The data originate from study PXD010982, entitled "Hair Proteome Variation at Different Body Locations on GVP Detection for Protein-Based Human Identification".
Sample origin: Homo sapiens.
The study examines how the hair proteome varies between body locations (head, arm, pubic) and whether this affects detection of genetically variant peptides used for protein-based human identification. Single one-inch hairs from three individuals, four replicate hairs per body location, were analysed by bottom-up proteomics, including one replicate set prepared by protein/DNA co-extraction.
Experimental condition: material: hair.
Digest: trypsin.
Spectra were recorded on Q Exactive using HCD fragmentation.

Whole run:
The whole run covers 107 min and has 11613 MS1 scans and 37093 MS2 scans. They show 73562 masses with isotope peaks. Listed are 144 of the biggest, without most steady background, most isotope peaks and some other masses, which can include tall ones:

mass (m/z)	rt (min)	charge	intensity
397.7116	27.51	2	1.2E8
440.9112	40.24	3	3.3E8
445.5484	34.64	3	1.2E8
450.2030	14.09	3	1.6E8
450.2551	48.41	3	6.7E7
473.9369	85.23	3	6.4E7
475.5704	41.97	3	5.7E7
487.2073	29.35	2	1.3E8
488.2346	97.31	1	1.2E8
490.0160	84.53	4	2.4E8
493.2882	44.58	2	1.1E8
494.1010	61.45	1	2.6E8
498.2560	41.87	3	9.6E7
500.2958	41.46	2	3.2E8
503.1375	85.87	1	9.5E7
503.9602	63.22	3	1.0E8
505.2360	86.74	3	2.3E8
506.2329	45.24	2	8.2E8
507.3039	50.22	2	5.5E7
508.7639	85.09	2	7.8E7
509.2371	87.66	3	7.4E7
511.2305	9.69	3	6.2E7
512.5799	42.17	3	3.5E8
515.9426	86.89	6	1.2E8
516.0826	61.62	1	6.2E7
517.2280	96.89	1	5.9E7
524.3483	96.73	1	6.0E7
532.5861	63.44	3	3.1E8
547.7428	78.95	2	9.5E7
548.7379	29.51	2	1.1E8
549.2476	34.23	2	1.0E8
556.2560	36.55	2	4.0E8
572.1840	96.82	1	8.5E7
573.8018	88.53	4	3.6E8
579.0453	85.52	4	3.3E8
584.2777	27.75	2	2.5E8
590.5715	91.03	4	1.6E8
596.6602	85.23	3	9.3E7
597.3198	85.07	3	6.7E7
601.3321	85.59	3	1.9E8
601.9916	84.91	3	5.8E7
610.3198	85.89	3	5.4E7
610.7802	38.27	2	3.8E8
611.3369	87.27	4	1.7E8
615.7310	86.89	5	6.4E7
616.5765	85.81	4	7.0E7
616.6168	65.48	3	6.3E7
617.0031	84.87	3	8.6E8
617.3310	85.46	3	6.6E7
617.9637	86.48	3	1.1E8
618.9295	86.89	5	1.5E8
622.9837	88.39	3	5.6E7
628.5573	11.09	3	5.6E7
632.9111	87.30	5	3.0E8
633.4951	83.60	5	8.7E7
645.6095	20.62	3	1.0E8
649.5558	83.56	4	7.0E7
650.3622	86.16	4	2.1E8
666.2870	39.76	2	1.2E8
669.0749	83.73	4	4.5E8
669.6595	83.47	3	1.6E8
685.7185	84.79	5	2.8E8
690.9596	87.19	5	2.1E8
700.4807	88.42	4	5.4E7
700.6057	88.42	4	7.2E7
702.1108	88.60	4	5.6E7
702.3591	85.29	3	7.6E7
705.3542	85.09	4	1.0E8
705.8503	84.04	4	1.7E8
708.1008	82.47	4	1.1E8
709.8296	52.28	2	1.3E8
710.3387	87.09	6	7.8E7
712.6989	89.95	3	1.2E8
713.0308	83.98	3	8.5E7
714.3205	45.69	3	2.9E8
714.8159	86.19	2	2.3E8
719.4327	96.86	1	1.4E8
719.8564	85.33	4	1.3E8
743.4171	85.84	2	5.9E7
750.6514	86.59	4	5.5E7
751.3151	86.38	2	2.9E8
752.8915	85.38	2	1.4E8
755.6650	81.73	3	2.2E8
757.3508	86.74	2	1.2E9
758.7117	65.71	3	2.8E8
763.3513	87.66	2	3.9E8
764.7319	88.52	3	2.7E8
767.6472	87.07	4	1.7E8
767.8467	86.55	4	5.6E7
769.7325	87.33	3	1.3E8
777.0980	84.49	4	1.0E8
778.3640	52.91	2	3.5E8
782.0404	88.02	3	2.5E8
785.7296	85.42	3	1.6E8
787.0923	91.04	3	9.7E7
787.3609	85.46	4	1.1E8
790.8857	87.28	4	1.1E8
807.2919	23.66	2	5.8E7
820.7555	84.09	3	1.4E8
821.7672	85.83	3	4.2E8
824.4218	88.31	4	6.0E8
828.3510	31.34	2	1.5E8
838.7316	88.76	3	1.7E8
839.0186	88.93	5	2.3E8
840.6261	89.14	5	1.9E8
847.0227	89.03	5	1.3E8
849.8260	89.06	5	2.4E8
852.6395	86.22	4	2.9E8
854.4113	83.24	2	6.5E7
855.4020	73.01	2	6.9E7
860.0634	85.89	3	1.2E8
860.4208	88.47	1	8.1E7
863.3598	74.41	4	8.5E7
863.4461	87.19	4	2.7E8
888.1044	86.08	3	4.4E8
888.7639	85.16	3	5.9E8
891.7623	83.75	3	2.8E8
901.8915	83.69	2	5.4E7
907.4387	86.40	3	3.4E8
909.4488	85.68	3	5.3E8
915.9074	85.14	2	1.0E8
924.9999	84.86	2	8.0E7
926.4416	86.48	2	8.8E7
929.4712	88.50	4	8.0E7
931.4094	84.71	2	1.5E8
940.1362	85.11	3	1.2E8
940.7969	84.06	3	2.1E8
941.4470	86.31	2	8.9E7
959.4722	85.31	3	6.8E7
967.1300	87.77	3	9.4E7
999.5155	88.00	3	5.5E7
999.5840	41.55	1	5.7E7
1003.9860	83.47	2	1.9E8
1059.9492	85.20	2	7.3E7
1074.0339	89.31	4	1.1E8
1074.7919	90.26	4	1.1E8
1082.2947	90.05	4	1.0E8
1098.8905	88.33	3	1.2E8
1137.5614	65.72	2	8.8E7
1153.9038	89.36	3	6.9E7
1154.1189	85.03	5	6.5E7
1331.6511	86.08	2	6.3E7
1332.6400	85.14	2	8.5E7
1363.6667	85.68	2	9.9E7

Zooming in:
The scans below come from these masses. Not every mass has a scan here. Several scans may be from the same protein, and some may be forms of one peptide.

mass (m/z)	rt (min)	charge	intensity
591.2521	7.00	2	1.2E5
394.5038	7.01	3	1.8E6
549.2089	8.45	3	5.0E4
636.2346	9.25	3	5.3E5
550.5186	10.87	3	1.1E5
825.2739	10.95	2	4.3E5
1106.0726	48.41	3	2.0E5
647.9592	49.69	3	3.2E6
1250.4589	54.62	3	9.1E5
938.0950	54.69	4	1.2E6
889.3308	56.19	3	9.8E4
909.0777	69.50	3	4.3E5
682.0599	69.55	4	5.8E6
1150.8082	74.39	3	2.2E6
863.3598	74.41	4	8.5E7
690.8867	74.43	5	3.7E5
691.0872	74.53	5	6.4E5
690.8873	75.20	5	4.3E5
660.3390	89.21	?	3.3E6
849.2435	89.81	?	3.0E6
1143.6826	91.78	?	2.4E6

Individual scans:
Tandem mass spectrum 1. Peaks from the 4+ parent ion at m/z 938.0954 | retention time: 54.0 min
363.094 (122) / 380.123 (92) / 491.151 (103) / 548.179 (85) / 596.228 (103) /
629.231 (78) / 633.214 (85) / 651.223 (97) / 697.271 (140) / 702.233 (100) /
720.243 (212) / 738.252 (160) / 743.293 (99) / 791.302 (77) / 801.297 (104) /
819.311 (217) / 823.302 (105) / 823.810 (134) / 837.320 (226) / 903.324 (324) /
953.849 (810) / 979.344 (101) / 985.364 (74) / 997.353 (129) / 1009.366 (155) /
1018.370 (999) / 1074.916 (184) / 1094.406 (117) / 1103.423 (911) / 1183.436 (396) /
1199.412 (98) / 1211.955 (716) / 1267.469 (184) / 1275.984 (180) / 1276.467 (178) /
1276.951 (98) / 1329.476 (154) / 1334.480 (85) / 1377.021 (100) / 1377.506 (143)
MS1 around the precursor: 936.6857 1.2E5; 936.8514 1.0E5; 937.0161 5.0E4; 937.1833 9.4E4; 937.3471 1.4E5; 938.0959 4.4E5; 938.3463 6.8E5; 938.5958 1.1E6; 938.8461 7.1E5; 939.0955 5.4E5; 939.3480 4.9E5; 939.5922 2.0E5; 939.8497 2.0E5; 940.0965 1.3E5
Candidate peptides:
- VSSC[Carbamidomethyl]C[Carbamidomethyl]GSVC[Carbamidomethyl]SDQGC[Carbamidomethyl]GLETC[Carbamidomethyl]C[Carbamidomethyl]RPSC[Carbamidomethyl]C[Carbamidomethyl]QTTC[Carbamidomethyl]C[Carbamidomethyl]R, high
Protein: Keratin-associated protein 4-6 (KRTAP4-6, Q9BYQ5) (or a close relative)
Annotated peaks: 363.094 = int. C[Carbamidomethyl]SD | 491.151 = int. C[Carbamidomethyl]SDQ | 596.228 = y4 | 633.214 = b6-H2O | 651.223 = b6 | 697.271 = y5 | 720.243 = b7-H2O | 738.252 = b7 | 743.293 = y11²⁺ | 819.311 = b8-H2O | 823.302 = y12²⁺ | 823.810 = y12²⁺ iso1 | 837.320 = b8 | 903.324 = y13²⁺ | 953.849 = y14²⁺ | 979.344 = b9-H2O | 985.364 = y7 | 997.353 = b9 | 1009.366 = y15-H2O²⁺ | 1018.370 = y15²⁺ | 1074.916 = y16²⁺ | 1094.406 = y17-H2O²⁺ | 1103.423 = y17²⁺ | 1183.436 = y18²⁺ | 1199.412 = b11 | 1211.955 = y19²⁺ | 1267.469 = y20-NH3²⁺ | 1275.984 = y20²⁺ | 1329.476 = y10

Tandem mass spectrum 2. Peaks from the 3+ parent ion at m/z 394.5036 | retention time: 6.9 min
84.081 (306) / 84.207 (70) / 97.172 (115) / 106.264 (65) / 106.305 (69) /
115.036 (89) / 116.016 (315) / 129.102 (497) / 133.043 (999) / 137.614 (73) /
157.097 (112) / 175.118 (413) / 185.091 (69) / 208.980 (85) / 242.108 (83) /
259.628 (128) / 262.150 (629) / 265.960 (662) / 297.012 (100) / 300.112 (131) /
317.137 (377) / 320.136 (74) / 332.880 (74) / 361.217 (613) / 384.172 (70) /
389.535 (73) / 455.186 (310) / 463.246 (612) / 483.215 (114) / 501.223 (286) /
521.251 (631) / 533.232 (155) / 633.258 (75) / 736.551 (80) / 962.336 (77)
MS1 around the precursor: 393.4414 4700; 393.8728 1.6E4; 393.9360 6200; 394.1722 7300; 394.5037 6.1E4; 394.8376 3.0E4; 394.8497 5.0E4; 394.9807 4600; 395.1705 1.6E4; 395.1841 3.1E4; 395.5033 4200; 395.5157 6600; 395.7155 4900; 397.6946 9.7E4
Candidate peptides:
- C[Carbamidomethyl]RPSC[Carbamidomethyl]C[Carbamidomethyl]VSR, high
Protein: Keratin-associated protein 4-6 (KRTAP4-6, Q9BYQ5) (or a close relative)
Annotated peaks: 133.043 = a1 | 157.097 = int. PS-CO | 175.118 = y1 | 185.091 = int. PS | 242.108 = b4-H2O²⁺ | 262.150 = y2 | 300.112 = b2-NH3 | 317.137 = b2 | 361.217 = y3 | 483.215 = b4-H2O | 501.223 = b4 | 521.251 = y4

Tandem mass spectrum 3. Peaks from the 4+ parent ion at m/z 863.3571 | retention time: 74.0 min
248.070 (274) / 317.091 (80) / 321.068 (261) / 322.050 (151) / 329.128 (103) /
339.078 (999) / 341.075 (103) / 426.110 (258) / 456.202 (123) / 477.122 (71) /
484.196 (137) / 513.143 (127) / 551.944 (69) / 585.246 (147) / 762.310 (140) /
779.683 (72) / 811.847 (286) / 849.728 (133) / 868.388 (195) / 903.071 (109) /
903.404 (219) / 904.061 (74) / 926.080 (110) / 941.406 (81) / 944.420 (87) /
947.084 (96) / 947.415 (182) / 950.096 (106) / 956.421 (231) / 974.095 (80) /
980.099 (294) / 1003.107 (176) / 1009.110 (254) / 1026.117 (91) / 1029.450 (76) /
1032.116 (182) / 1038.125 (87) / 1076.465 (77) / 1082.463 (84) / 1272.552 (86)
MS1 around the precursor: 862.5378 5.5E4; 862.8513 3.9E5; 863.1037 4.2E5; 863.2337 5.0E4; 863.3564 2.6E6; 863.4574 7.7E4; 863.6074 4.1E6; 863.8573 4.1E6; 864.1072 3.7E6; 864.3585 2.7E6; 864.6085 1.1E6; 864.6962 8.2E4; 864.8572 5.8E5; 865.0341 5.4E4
Candidate peptides:
- VSC[Carbamidomethyl]HTTC[Carbamidomethyl]YRPTC[Carbamidomethyl]VISTC[Carbamidomethyl]PRPLC[Carbamidomethyl]C[Carbamidomethyl]ASSC[Carbamidomethyl]C[Carbamidomethyl], fairly high
Protein: Keratin-associated protein 4-6 (KRTAP4-6, Q9BYQ5) (or a close relative)
Annotated peaks: 248.070 = int. SC[Carbamidomethyl] | 321.068 = y2-H2O | 329.128 = b3-H2O | 339.078 = y2 | 426.110 = y3 | 456.202 = a4 | 484.196 = b4 | 513.143 = y4 | 585.246 = b5 | 762.310 = b12²⁺ | 779.683 = b19³⁺ | 811.847 = b13²⁺ | 849.728 = b21³⁺ | 868.388 = b14²⁺ | 903.071 = b22³⁺ | 903.404 = b22³⁺ iso1 | 956.421 = b23³⁺ | 980.099 = b24³⁺ | 1009.110 = b25³⁺ | 1038.125 = b26³⁺ | 1082.463 = b18-NH3²⁺

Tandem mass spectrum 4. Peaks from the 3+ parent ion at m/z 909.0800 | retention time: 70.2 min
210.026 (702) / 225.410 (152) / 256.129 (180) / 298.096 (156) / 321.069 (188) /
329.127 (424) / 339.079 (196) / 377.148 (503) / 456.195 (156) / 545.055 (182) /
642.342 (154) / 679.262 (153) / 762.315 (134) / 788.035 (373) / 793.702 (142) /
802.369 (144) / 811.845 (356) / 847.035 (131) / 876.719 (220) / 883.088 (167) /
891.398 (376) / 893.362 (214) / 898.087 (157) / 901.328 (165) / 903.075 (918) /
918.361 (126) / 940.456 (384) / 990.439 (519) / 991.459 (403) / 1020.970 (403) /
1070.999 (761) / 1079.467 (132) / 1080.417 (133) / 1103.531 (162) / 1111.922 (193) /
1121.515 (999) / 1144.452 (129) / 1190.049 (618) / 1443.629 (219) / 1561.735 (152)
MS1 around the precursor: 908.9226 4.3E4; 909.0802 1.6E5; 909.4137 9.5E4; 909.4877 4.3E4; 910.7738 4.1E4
Candidate peptides:
- VSC[Carbamidomethyl]HTTC[Carbamidomethyl]YRPTC[Carbamidomethyl]VISTC[Carbamidomethyl]PRPLC[Carbamidomethyl], fairly high
Protein: Keratin-associated protein 4-6 (KRTAP4-6, Q9BYQ5) (or a close relative)
Annotated peaks: 298.096 = int. C[Carbamidomethyl]H | 329.127 = b3-H2O | 642.342 = y5 | 762.315 = b12²⁺ | 793.702 = y19³⁺ | 802.369 = y6 | 811.845 = b13²⁺ | 903.075 = precursor-H2O³⁺ | 940.456 = y15²⁺ | 990.439 = y8 | 1070.999 = y17²⁺ | 1103.531 = y9 | 1121.515 = y18²⁺ | 1190.049 = y19²⁺

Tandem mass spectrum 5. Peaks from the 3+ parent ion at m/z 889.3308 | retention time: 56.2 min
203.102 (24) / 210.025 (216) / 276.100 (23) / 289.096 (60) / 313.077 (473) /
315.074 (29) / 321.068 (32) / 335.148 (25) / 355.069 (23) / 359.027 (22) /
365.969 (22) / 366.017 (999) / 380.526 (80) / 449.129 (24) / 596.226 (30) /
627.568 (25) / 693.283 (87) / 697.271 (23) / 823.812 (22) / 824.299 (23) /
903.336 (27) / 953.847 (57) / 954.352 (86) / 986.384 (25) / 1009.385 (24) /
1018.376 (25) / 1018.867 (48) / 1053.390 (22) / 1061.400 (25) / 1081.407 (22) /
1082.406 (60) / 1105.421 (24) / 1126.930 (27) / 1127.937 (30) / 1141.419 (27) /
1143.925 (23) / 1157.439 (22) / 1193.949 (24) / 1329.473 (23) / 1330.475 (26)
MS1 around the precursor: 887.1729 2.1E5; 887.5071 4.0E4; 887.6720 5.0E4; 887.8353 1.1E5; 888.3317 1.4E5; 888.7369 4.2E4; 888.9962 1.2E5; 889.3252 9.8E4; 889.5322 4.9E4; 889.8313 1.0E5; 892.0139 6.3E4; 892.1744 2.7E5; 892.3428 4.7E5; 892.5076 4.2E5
Relative to scan 1, the neutral mass is about 1083.38 Da lighter. The peaks in common include scan 1's y4, y5, y10, y13²⁺, y14²⁺ and y15²⁺.
Candidate peptides:
- DQGC[Carbamidomethyl]GLETC[Carbamidomethyl]C[Carbamidomethyl]RPSC[Carbamidomethyl]C[Carbamidomethyl]QTTC[Carbamidomethyl]C[Carbamidomethyl]R, fairly high
Protein: Keratin-associated protein 4-6 (KRTAP4-6, Q9BYQ5) (or a close relative)
Annotated peaks: 335.148 = y2 | 596.226 = y4 | 697.271 = y5 | 903.336 = y13²⁺ | 953.847 = y14²⁺ | 954.352 = y14²⁺ iso1 | 1018.376 = y15²⁺ | 1329.473 = y10 | 1330.475 = y10 iso1

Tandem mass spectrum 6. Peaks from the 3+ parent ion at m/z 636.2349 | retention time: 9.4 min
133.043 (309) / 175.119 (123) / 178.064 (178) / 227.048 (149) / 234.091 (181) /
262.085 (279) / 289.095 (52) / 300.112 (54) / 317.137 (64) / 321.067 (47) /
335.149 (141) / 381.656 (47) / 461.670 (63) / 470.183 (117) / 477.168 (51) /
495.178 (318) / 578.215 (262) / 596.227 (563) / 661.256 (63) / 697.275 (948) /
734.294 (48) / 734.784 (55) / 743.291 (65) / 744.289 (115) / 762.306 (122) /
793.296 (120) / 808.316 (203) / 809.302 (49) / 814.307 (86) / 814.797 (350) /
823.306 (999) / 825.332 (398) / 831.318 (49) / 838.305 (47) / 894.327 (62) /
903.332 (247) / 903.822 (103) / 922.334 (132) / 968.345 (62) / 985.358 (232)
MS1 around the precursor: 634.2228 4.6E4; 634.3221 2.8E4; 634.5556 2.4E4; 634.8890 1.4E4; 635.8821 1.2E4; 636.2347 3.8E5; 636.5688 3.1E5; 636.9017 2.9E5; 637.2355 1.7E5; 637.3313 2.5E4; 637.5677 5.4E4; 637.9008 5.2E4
Against scan 5, this peptide measures about 759.29 Da lighter. Recurring here: that scan's y2, y4, y5 and y13²⁺.
Candidate peptides:
- TC[Carbamidomethyl]C[Carbamidomethyl]RPSC[Carbamidomethyl]C[Carbamidomethyl]QTTC[Carbamidomethyl]C[Carbamidomethyl]R, high
Protein: Keratin-associated protein 4-6 (KRTAP4-6, Q9BYQ5) (or a close relative)
Annotated peaks: 133.043 = Imm-C(cam) | 175.119 = y1 | 234.091 = a2 | 262.085 = b2 | 289.095 = int. C[Carbamidomethyl]Q | 317.137 = y2-H2O | 321.067 = int. C[Carbamidomethyl]C[Carbamidomethyl] | 335.149 = y2 | 381.656 = b6²⁺ | 461.670 = b7²⁺ | 477.168 = y3-H2O | 495.178 = y3 | 578.215 = b4 | 596.227 = y4 | 697.275 = y5 | 734.294 = y11-H2O²⁺ | 734.784 = y11-NH3²⁺ | 743.291 = y11²⁺ | 744.289 = b6-H2O | 762.306 = b6 | 808.316 = y6-NH3 | 814.307 = y12-H2O²⁺ | 814.797 = y12-NH3²⁺ | 823.306 = y12²⁺ | 825.332 = y6 | 894.327 = y13-H2O²⁺ | 903.332 = y13²⁺ | 922.334 = b7 | 968.345 = y7-NH3 | 985.358 = y7

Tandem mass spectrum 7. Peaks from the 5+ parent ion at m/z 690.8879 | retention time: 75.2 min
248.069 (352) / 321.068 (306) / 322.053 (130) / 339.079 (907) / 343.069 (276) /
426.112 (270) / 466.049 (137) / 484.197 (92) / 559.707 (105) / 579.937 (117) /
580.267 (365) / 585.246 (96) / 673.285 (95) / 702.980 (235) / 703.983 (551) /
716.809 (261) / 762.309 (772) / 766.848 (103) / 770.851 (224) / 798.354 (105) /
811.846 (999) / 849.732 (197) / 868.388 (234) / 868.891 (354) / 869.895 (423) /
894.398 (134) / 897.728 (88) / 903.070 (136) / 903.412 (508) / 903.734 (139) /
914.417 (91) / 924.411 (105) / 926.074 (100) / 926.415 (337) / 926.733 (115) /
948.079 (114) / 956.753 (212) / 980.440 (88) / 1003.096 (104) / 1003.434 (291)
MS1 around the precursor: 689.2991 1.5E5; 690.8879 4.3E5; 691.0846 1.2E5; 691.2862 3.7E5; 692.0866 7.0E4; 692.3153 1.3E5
Same neutral mass as scan 3, at another charge. Shared peaks include that scan's b5, b12²⁺, b13²⁺, b14²⁺, b21³⁺, b22³⁺, y2 and y3.
Candidate peptides:
- VSC[Carbamidomethyl]HTTC[Carbamidomethyl]YRPTC[Carbamidomethyl]VISTC[Carbamidomethyl]PRPLC[Carbamidomethyl]C[Carbamidomethyl]ASSC[Carbamidomethyl]C[Carbamidomethyl], fairly high
Protein: Keratin-associated protein 4-6 (KRTAP4-6, Q9BYQ5) (or a close relative)
Annotated peaks: 321.068 = y2-H2O | 339.079 = y2 | 426.112 = y3 | 484.197 = b4 | 585.246 = b5 | 673.285 = b11-H2O²⁺ | 762.309 = b12²⁺ | 811.846 = b13²⁺ | 849.732 = b21³⁺ | 868.388 = b14²⁺ | 868.891 = b14²⁺ iso1 | 903.070 = b22³⁺

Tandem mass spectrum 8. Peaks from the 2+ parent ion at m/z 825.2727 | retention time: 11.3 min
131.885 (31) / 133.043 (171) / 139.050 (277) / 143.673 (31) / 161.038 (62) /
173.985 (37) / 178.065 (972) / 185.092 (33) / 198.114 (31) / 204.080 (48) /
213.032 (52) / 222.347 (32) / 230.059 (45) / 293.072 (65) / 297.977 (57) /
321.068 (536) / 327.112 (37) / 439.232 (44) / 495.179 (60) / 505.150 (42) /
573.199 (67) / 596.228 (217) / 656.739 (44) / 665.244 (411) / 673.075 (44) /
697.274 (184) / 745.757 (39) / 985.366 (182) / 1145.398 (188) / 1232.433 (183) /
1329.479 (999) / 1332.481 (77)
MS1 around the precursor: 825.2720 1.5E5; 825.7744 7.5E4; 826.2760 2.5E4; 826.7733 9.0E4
Candidate peptides:
- C[Carbamidomethyl]C[Carbamidomethyl]PSC[Carbamidomethyl]C[Carbamidomethyl]QTTC[Carbamidomethyl]C[Carbamidomethyl]R, high
Protein: Keratin-associated protein 4-6 (KRTAP4-6, Q9BYQ5) (or a close relative)
Annotated peaks: 133.043 = a1 | 185.092 = int. PS | 293.072 = a2 | 321.068 = b2 | 495.179 = y3 | 505.150 = b4 | 573.199 = y8²⁺ | 596.228 = y4 | 665.244 = y10²⁺ | 697.274 = y5 | 985.366 = y7 | 1145.398 = y8 | 1232.433 = y9 | 1329.479 = y10

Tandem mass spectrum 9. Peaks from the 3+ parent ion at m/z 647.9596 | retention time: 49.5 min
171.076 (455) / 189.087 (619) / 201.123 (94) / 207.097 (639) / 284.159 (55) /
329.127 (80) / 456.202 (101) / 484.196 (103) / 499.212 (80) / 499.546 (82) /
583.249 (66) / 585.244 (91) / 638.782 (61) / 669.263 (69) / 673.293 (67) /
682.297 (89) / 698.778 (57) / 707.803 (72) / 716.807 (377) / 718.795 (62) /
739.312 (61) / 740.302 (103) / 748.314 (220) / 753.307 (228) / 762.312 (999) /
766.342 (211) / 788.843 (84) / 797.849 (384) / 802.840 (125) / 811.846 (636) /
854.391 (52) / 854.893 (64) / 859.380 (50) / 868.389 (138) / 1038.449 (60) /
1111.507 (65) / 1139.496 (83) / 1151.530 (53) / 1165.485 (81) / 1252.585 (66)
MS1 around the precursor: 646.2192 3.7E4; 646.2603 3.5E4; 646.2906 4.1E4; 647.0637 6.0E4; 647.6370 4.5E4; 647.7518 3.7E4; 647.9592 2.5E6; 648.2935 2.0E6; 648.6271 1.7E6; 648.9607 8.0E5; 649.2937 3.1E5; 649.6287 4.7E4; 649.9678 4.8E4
Against scan 3, the neutral mass is about 1508.54 Da lighter. Shared peaks include scan 3's b4, b5, b12²⁺, b13²⁺ and b14²⁺.
Candidate peptides:
- VSC[Carbamidomethyl]HTTC[Carbamidomethyl]YRPTC[Carbamidomethyl]VIST, fairly high
Protein: Keratin-associated protein 4-6 (KRTAP4-6, Q9BYQ5) (or a close relative)
Annotated peaks: 189.087 = y2-H2O | 201.123 = int. IS | 207.097 = y2 | 329.127 = b3-H2O | 456.202 = a4 | 484.196 = b4 | 583.249 = b9²⁺ | 585.244 = b5 | 673.293 = b11-H2O²⁺ | 682.297 = b11²⁺ | 753.307 = b12-H2O²⁺ | 762.312 = b12²⁺ | 802.840 = b13-H2O²⁺ | 811.846 = b13²⁺ | 859.380 = b14-H2O²⁺ | 868.389 = b14²⁺ | 1165.485 = b9

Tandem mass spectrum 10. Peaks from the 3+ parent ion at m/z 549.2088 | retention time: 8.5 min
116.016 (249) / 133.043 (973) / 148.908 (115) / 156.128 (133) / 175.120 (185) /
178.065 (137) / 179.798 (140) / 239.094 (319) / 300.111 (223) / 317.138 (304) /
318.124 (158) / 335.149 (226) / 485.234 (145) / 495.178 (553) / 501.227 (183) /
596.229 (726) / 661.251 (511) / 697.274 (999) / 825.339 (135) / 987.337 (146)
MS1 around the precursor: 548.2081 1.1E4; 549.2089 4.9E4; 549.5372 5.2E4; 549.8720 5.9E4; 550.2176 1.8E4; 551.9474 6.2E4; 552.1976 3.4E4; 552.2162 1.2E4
Compared with scan 6, the neutral mass is about 261.08 Da lighter. Recurring here: scan 6's y1, y2, y3, y4, y5 and y6. Moved by the same mass: that scan's b4 to 317.138 (b2 here), b6 to 501.227 (b4 here), b7 to 661.251 (b5 here).
Candidate peptides:
- C[Carbamidomethyl]RPSC[Carbamidomethyl]C[Carbamidomethyl]QTTC[Carbamidomethyl]C[Carbamidomethyl]R, high
Protein: Keratin-associated protein 4-6 (KRTAP4-6, Q9BYQ5) (or a close relative)
Annotated peaks: 133.043 = a1 | 175.120 = y1 | 300.111 = b2-NH3 | 317.138 = b2 | 318.124 = y2-NH3 | 335.149 = y2 | 495.178 = y3 | 501.227 = b4 | 596.229 = y4 | 661.251 = b5 | 697.274 = y5 | 825.339 = y6

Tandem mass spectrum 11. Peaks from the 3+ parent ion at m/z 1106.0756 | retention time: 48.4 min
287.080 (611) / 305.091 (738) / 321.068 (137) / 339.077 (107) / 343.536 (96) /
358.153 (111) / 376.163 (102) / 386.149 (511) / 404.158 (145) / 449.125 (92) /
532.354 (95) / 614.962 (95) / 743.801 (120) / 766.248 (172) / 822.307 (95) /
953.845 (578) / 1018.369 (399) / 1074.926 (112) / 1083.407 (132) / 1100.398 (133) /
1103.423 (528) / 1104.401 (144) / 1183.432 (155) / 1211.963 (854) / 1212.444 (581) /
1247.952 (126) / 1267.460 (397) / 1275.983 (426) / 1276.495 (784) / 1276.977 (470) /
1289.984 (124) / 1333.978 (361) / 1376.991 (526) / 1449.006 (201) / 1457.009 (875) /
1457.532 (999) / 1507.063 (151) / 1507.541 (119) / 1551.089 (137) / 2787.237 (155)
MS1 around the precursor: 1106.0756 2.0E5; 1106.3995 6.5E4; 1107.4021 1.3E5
Compared with scan 1, this peptide measures about 433.15 Da lighter. The peaks in common include scan 1's y14²⁺, y15²⁺, y16²⁺, y17²⁺, y18²⁺, y19²⁺ and y20²⁺. Moved by the same mass: scan 1's b11 to 766.248 (b7 here).
Candidate peptides:
- C[Carbamidomethyl]GSVC[Carbamidomethyl]SDQGC[Carbamidomethyl]GLETC[Carbamidomethyl]C[Carbamidomethyl]RPSC[Carbamidomethyl]C[Carbamidomethyl]QTTC[Carbamidomethyl]C[Carbamidomethyl]R, fairly high
Protein: Keratin-associated protein 4-6 (KRTAP4-6, Q9BYQ5) (or a close relative)
Annotated peaks: 287.080 = b3-H2O | 305.091 = b3 | 321.068 = int. C[Carbamidomethyl]C[Carbamidomethyl] | 376.163 = a4 | 386.149 = b4-H2O | 404.158 = b4 | 449.125 = int. C[Carbamidomethyl]C[Carbamidomethyl]Q | 766.248 = b7 | 953.845 = y14²⁺ | 1018.369 = y15²⁺ | 1074.926 = y16²⁺ | 1100.398 = precursor-NH3³⁺ | 1103.423 = y17²⁺ | 1183.432 = y18²⁺ | 1211.963 = y19²⁺ | 1267.460 = y20-NH3²⁺ | 1275.983 = y20²⁺ | 1276.495 = y20²⁺ iso1 | 1376.991 = y22²⁺ | 1457.009 = y23²⁺

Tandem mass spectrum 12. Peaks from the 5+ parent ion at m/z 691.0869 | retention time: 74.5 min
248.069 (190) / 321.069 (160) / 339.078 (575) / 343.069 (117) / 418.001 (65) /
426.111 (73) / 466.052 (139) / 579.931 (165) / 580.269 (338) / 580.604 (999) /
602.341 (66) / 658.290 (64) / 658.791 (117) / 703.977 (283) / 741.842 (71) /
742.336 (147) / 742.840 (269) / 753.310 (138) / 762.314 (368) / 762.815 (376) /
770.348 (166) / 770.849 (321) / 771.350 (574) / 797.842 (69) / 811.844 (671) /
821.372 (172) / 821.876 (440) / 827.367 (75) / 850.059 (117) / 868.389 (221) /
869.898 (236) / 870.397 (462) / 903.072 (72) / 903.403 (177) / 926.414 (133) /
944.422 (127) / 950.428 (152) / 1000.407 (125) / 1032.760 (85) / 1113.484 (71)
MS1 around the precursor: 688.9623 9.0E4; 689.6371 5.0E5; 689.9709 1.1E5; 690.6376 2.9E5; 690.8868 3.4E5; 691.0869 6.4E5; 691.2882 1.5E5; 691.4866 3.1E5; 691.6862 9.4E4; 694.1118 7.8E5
Candidate peptides:
- VSC[Carbamidomethyl]HTTC[Carbamidomethyl]YRPTC[Carbamidomethyl]VISTC[Carbamidomethyl]PRPLC[Carbamidomethyl]C[Carbamidomethyl]ASSC[Carbamidomethyl]C[Carbamidomethyl] picked at isotope +1, low
Protein: Keratin-associated protein 4-6 (KRTAP4-6, Q9BYQ5) (or a close relative), if the peptide is right
Annotated peaks: 321.069 = y2-H2O | 339.078 = y2 | 426.111 = y3 | 753.310 = b12-H2O²⁺ | 762.314 = b12²⁺ | 762.815 = b12²⁺ iso1 | 811.844 = b13²⁺ | 868.389 = b14²⁺ | 903.072 = b22³⁺ | 903.403 = b22³⁺ iso1

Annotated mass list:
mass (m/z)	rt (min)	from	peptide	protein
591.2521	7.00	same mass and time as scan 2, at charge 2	C[Carbamidomethyl]RPSC[Carbamidomethyl]C[Carbamidomethyl]VSR	KRTAP4-6 (or a close relative)
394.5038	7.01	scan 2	C[Carbamidomethyl]RPSC[Carbamidomethyl]C[Carbamidomethyl]VSR	KRTAP4-6 (or a close relative)
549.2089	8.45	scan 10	C[Carbamidomethyl]RPSC[Carbamidomethyl]C[Carbamidomethyl]QTTC[Carbamidomethyl]C[Carbamidomethyl]R	KRTAP4-6 (or a close relative)
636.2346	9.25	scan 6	TC[Carbamidomethyl]C[Carbamidomethyl]RPSC[Carbamidomethyl]C[Carbamidomethyl]QTTC[Carbamidomethyl]C[Carbamidomethyl]R	KRTAP4-6 (or a close relative)
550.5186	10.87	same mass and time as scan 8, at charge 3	C[Carbamidomethyl]C[Carbamidomethyl]PSC[Carbamidomethyl]C[Carbamidomethyl]QTTC[Carbamidomethyl]C[Carbamidomethyl]R	KRTAP4-6 (or a close relative)
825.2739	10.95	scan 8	C[Carbamidomethyl]C[Carbamidomethyl]PSC[Carbamidomethyl]C[Carbamidomethyl]QTTC[Carbamidomethyl]C[Carbamidomethyl]R	KRTAP4-6 (or a close relative)
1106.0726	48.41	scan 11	C[Carbamidomethyl]GSVC[Carbamidomethyl]SDQGC[Carbamidomethyl]GLETC[Carbamidomethyl]C[Carbamidomethyl]RPSC[Carbamidomethyl]C[Carbamidomethyl]QTTC[Carbamidomethyl]C[Carbamidomethyl]R	KRTAP4-6 (or a close relative)
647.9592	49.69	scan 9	VSC[Carbamidomethyl]HTTC[Carbamidomethyl]YRPTC[Carbamidomethyl]VIST	KRTAP4-6 (or a close relative)
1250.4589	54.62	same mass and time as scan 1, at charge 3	VSSC[Carbamidomethyl]C[Carbamidomethyl]GSVC[Carbamidomethyl]SDQGC[Carbamidomethyl]GLETC[Carbamidomethyl]C[Carbamidomethyl]RPSC[Carbamidomethyl]C[Carbamidomethyl]QTTC[Carbamidomethyl]C[Carbamidomethyl]R	KRTAP4-6 (or a close relative)
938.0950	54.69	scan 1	VSSC[Carbamidomethyl]C[Carbamidomethyl]GSVC[Carbamidomethyl]SDQGC[Carbamidomethyl]GLETC[Carbamidomethyl]C[Carbamidomethyl]RPSC[Carbamidomethyl]C[Carbamidomethyl]QTTC[Carbamidomethyl]C[Carbamidomethyl]R	KRTAP4-6 (or a close relative)
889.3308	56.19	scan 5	DQGC[Carbamidomethyl]GLETC[Carbamidomethyl]C[Carbamidomethyl]RPSC[Carbamidomethyl]C[Carbamidomethyl]QTTC[Carbamidomethyl]C[Carbamidomethyl]R	KRTAP4-6 (or a close relative)
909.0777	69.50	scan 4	VSC[Carbamidomethyl]HTTC[Carbamidomethyl]YRPTC[Carbamidomethyl]VISTC[Carbamidomethyl]PRPLC[Carbamidomethyl]	KRTAP4-6 (or a close relative)
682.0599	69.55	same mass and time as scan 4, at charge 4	VSC[Carbamidomethyl]HTTC[Carbamidomethyl]YRPTC[Carbamidomethyl]VISTC[Carbamidomethyl]PRPLC[Carbamidomethyl]	KRTAP4-6 (or a close relative)
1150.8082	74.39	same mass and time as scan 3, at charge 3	VSC[Carbamidomethyl]HTTC[Carbamidomethyl]YRPTC[Carbamidomethyl]VISTC[Carbamidomethyl]PRPLC[Carbamidomethyl]C[Carbamidomethyl]ASSC[Carbamidomethyl]C[Carbamidomethyl]	KRTAP4-6 (or a close relative)
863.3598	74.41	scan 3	VSC[Carbamidomethyl]HTTC[Carbamidomethyl]YRPTC[Carbamidomethyl]VISTC[Carbamidomethyl]PRPLC[Carbamidomethyl]C[Carbamidomethyl]ASSC[Carbamidomethyl]C[Carbamidomethyl]	KRTAP4-6 (or a close relative)
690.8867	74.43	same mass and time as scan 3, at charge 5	VSC[Carbamidomethyl]HTTC[Carbamidomethyl]YRPTC[Carbamidomethyl]VISTC[Carbamidomethyl]PRPLC[Carbamidomethyl]C[Carbamidomethyl]ASSC[Carbamidomethyl]C[Carbamidomethyl]	KRTAP4-6 (or a close relative)
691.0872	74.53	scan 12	VSC[Carbamidomethyl]HTTC[Carbamidomethyl]YRPTC[Carbamidomethyl]VISTC[Carbamidomethyl]PRPLC[Carbamidomethyl]C[Carbamidomethyl]ASSC[Carbamidomethyl]C[Carbamidomethyl] picked at isotope +1 (uncertain)	KRTAP4-6 (or a close relative), if the peptide is right
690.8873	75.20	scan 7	VSC[Carbamidomethyl]HTTC[Carbamidomethyl]YRPTC[Carbamidomethyl]VISTC[Carbamidomethyl]PRPLC[Carbamidomethyl]C[Carbamidomethyl]ASSC[Carbamidomethyl]C[Carbamidomethyl]	KRTAP4-6 (or a close relative)
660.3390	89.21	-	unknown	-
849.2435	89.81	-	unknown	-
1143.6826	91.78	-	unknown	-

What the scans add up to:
- Scans 1, 2, 3, 4, 5, 6, 7, 8, 9, 10 and 11: 10 peptides of Keratin-associated protein 4-6 (KRTAP4-6, Q9BYQ5). These scans cover residues 2-32, 65-76, 115-123 and 178-205 of its 205 residues. 7 of the peptides could also come from a close relative. Scan 12 may belong here too.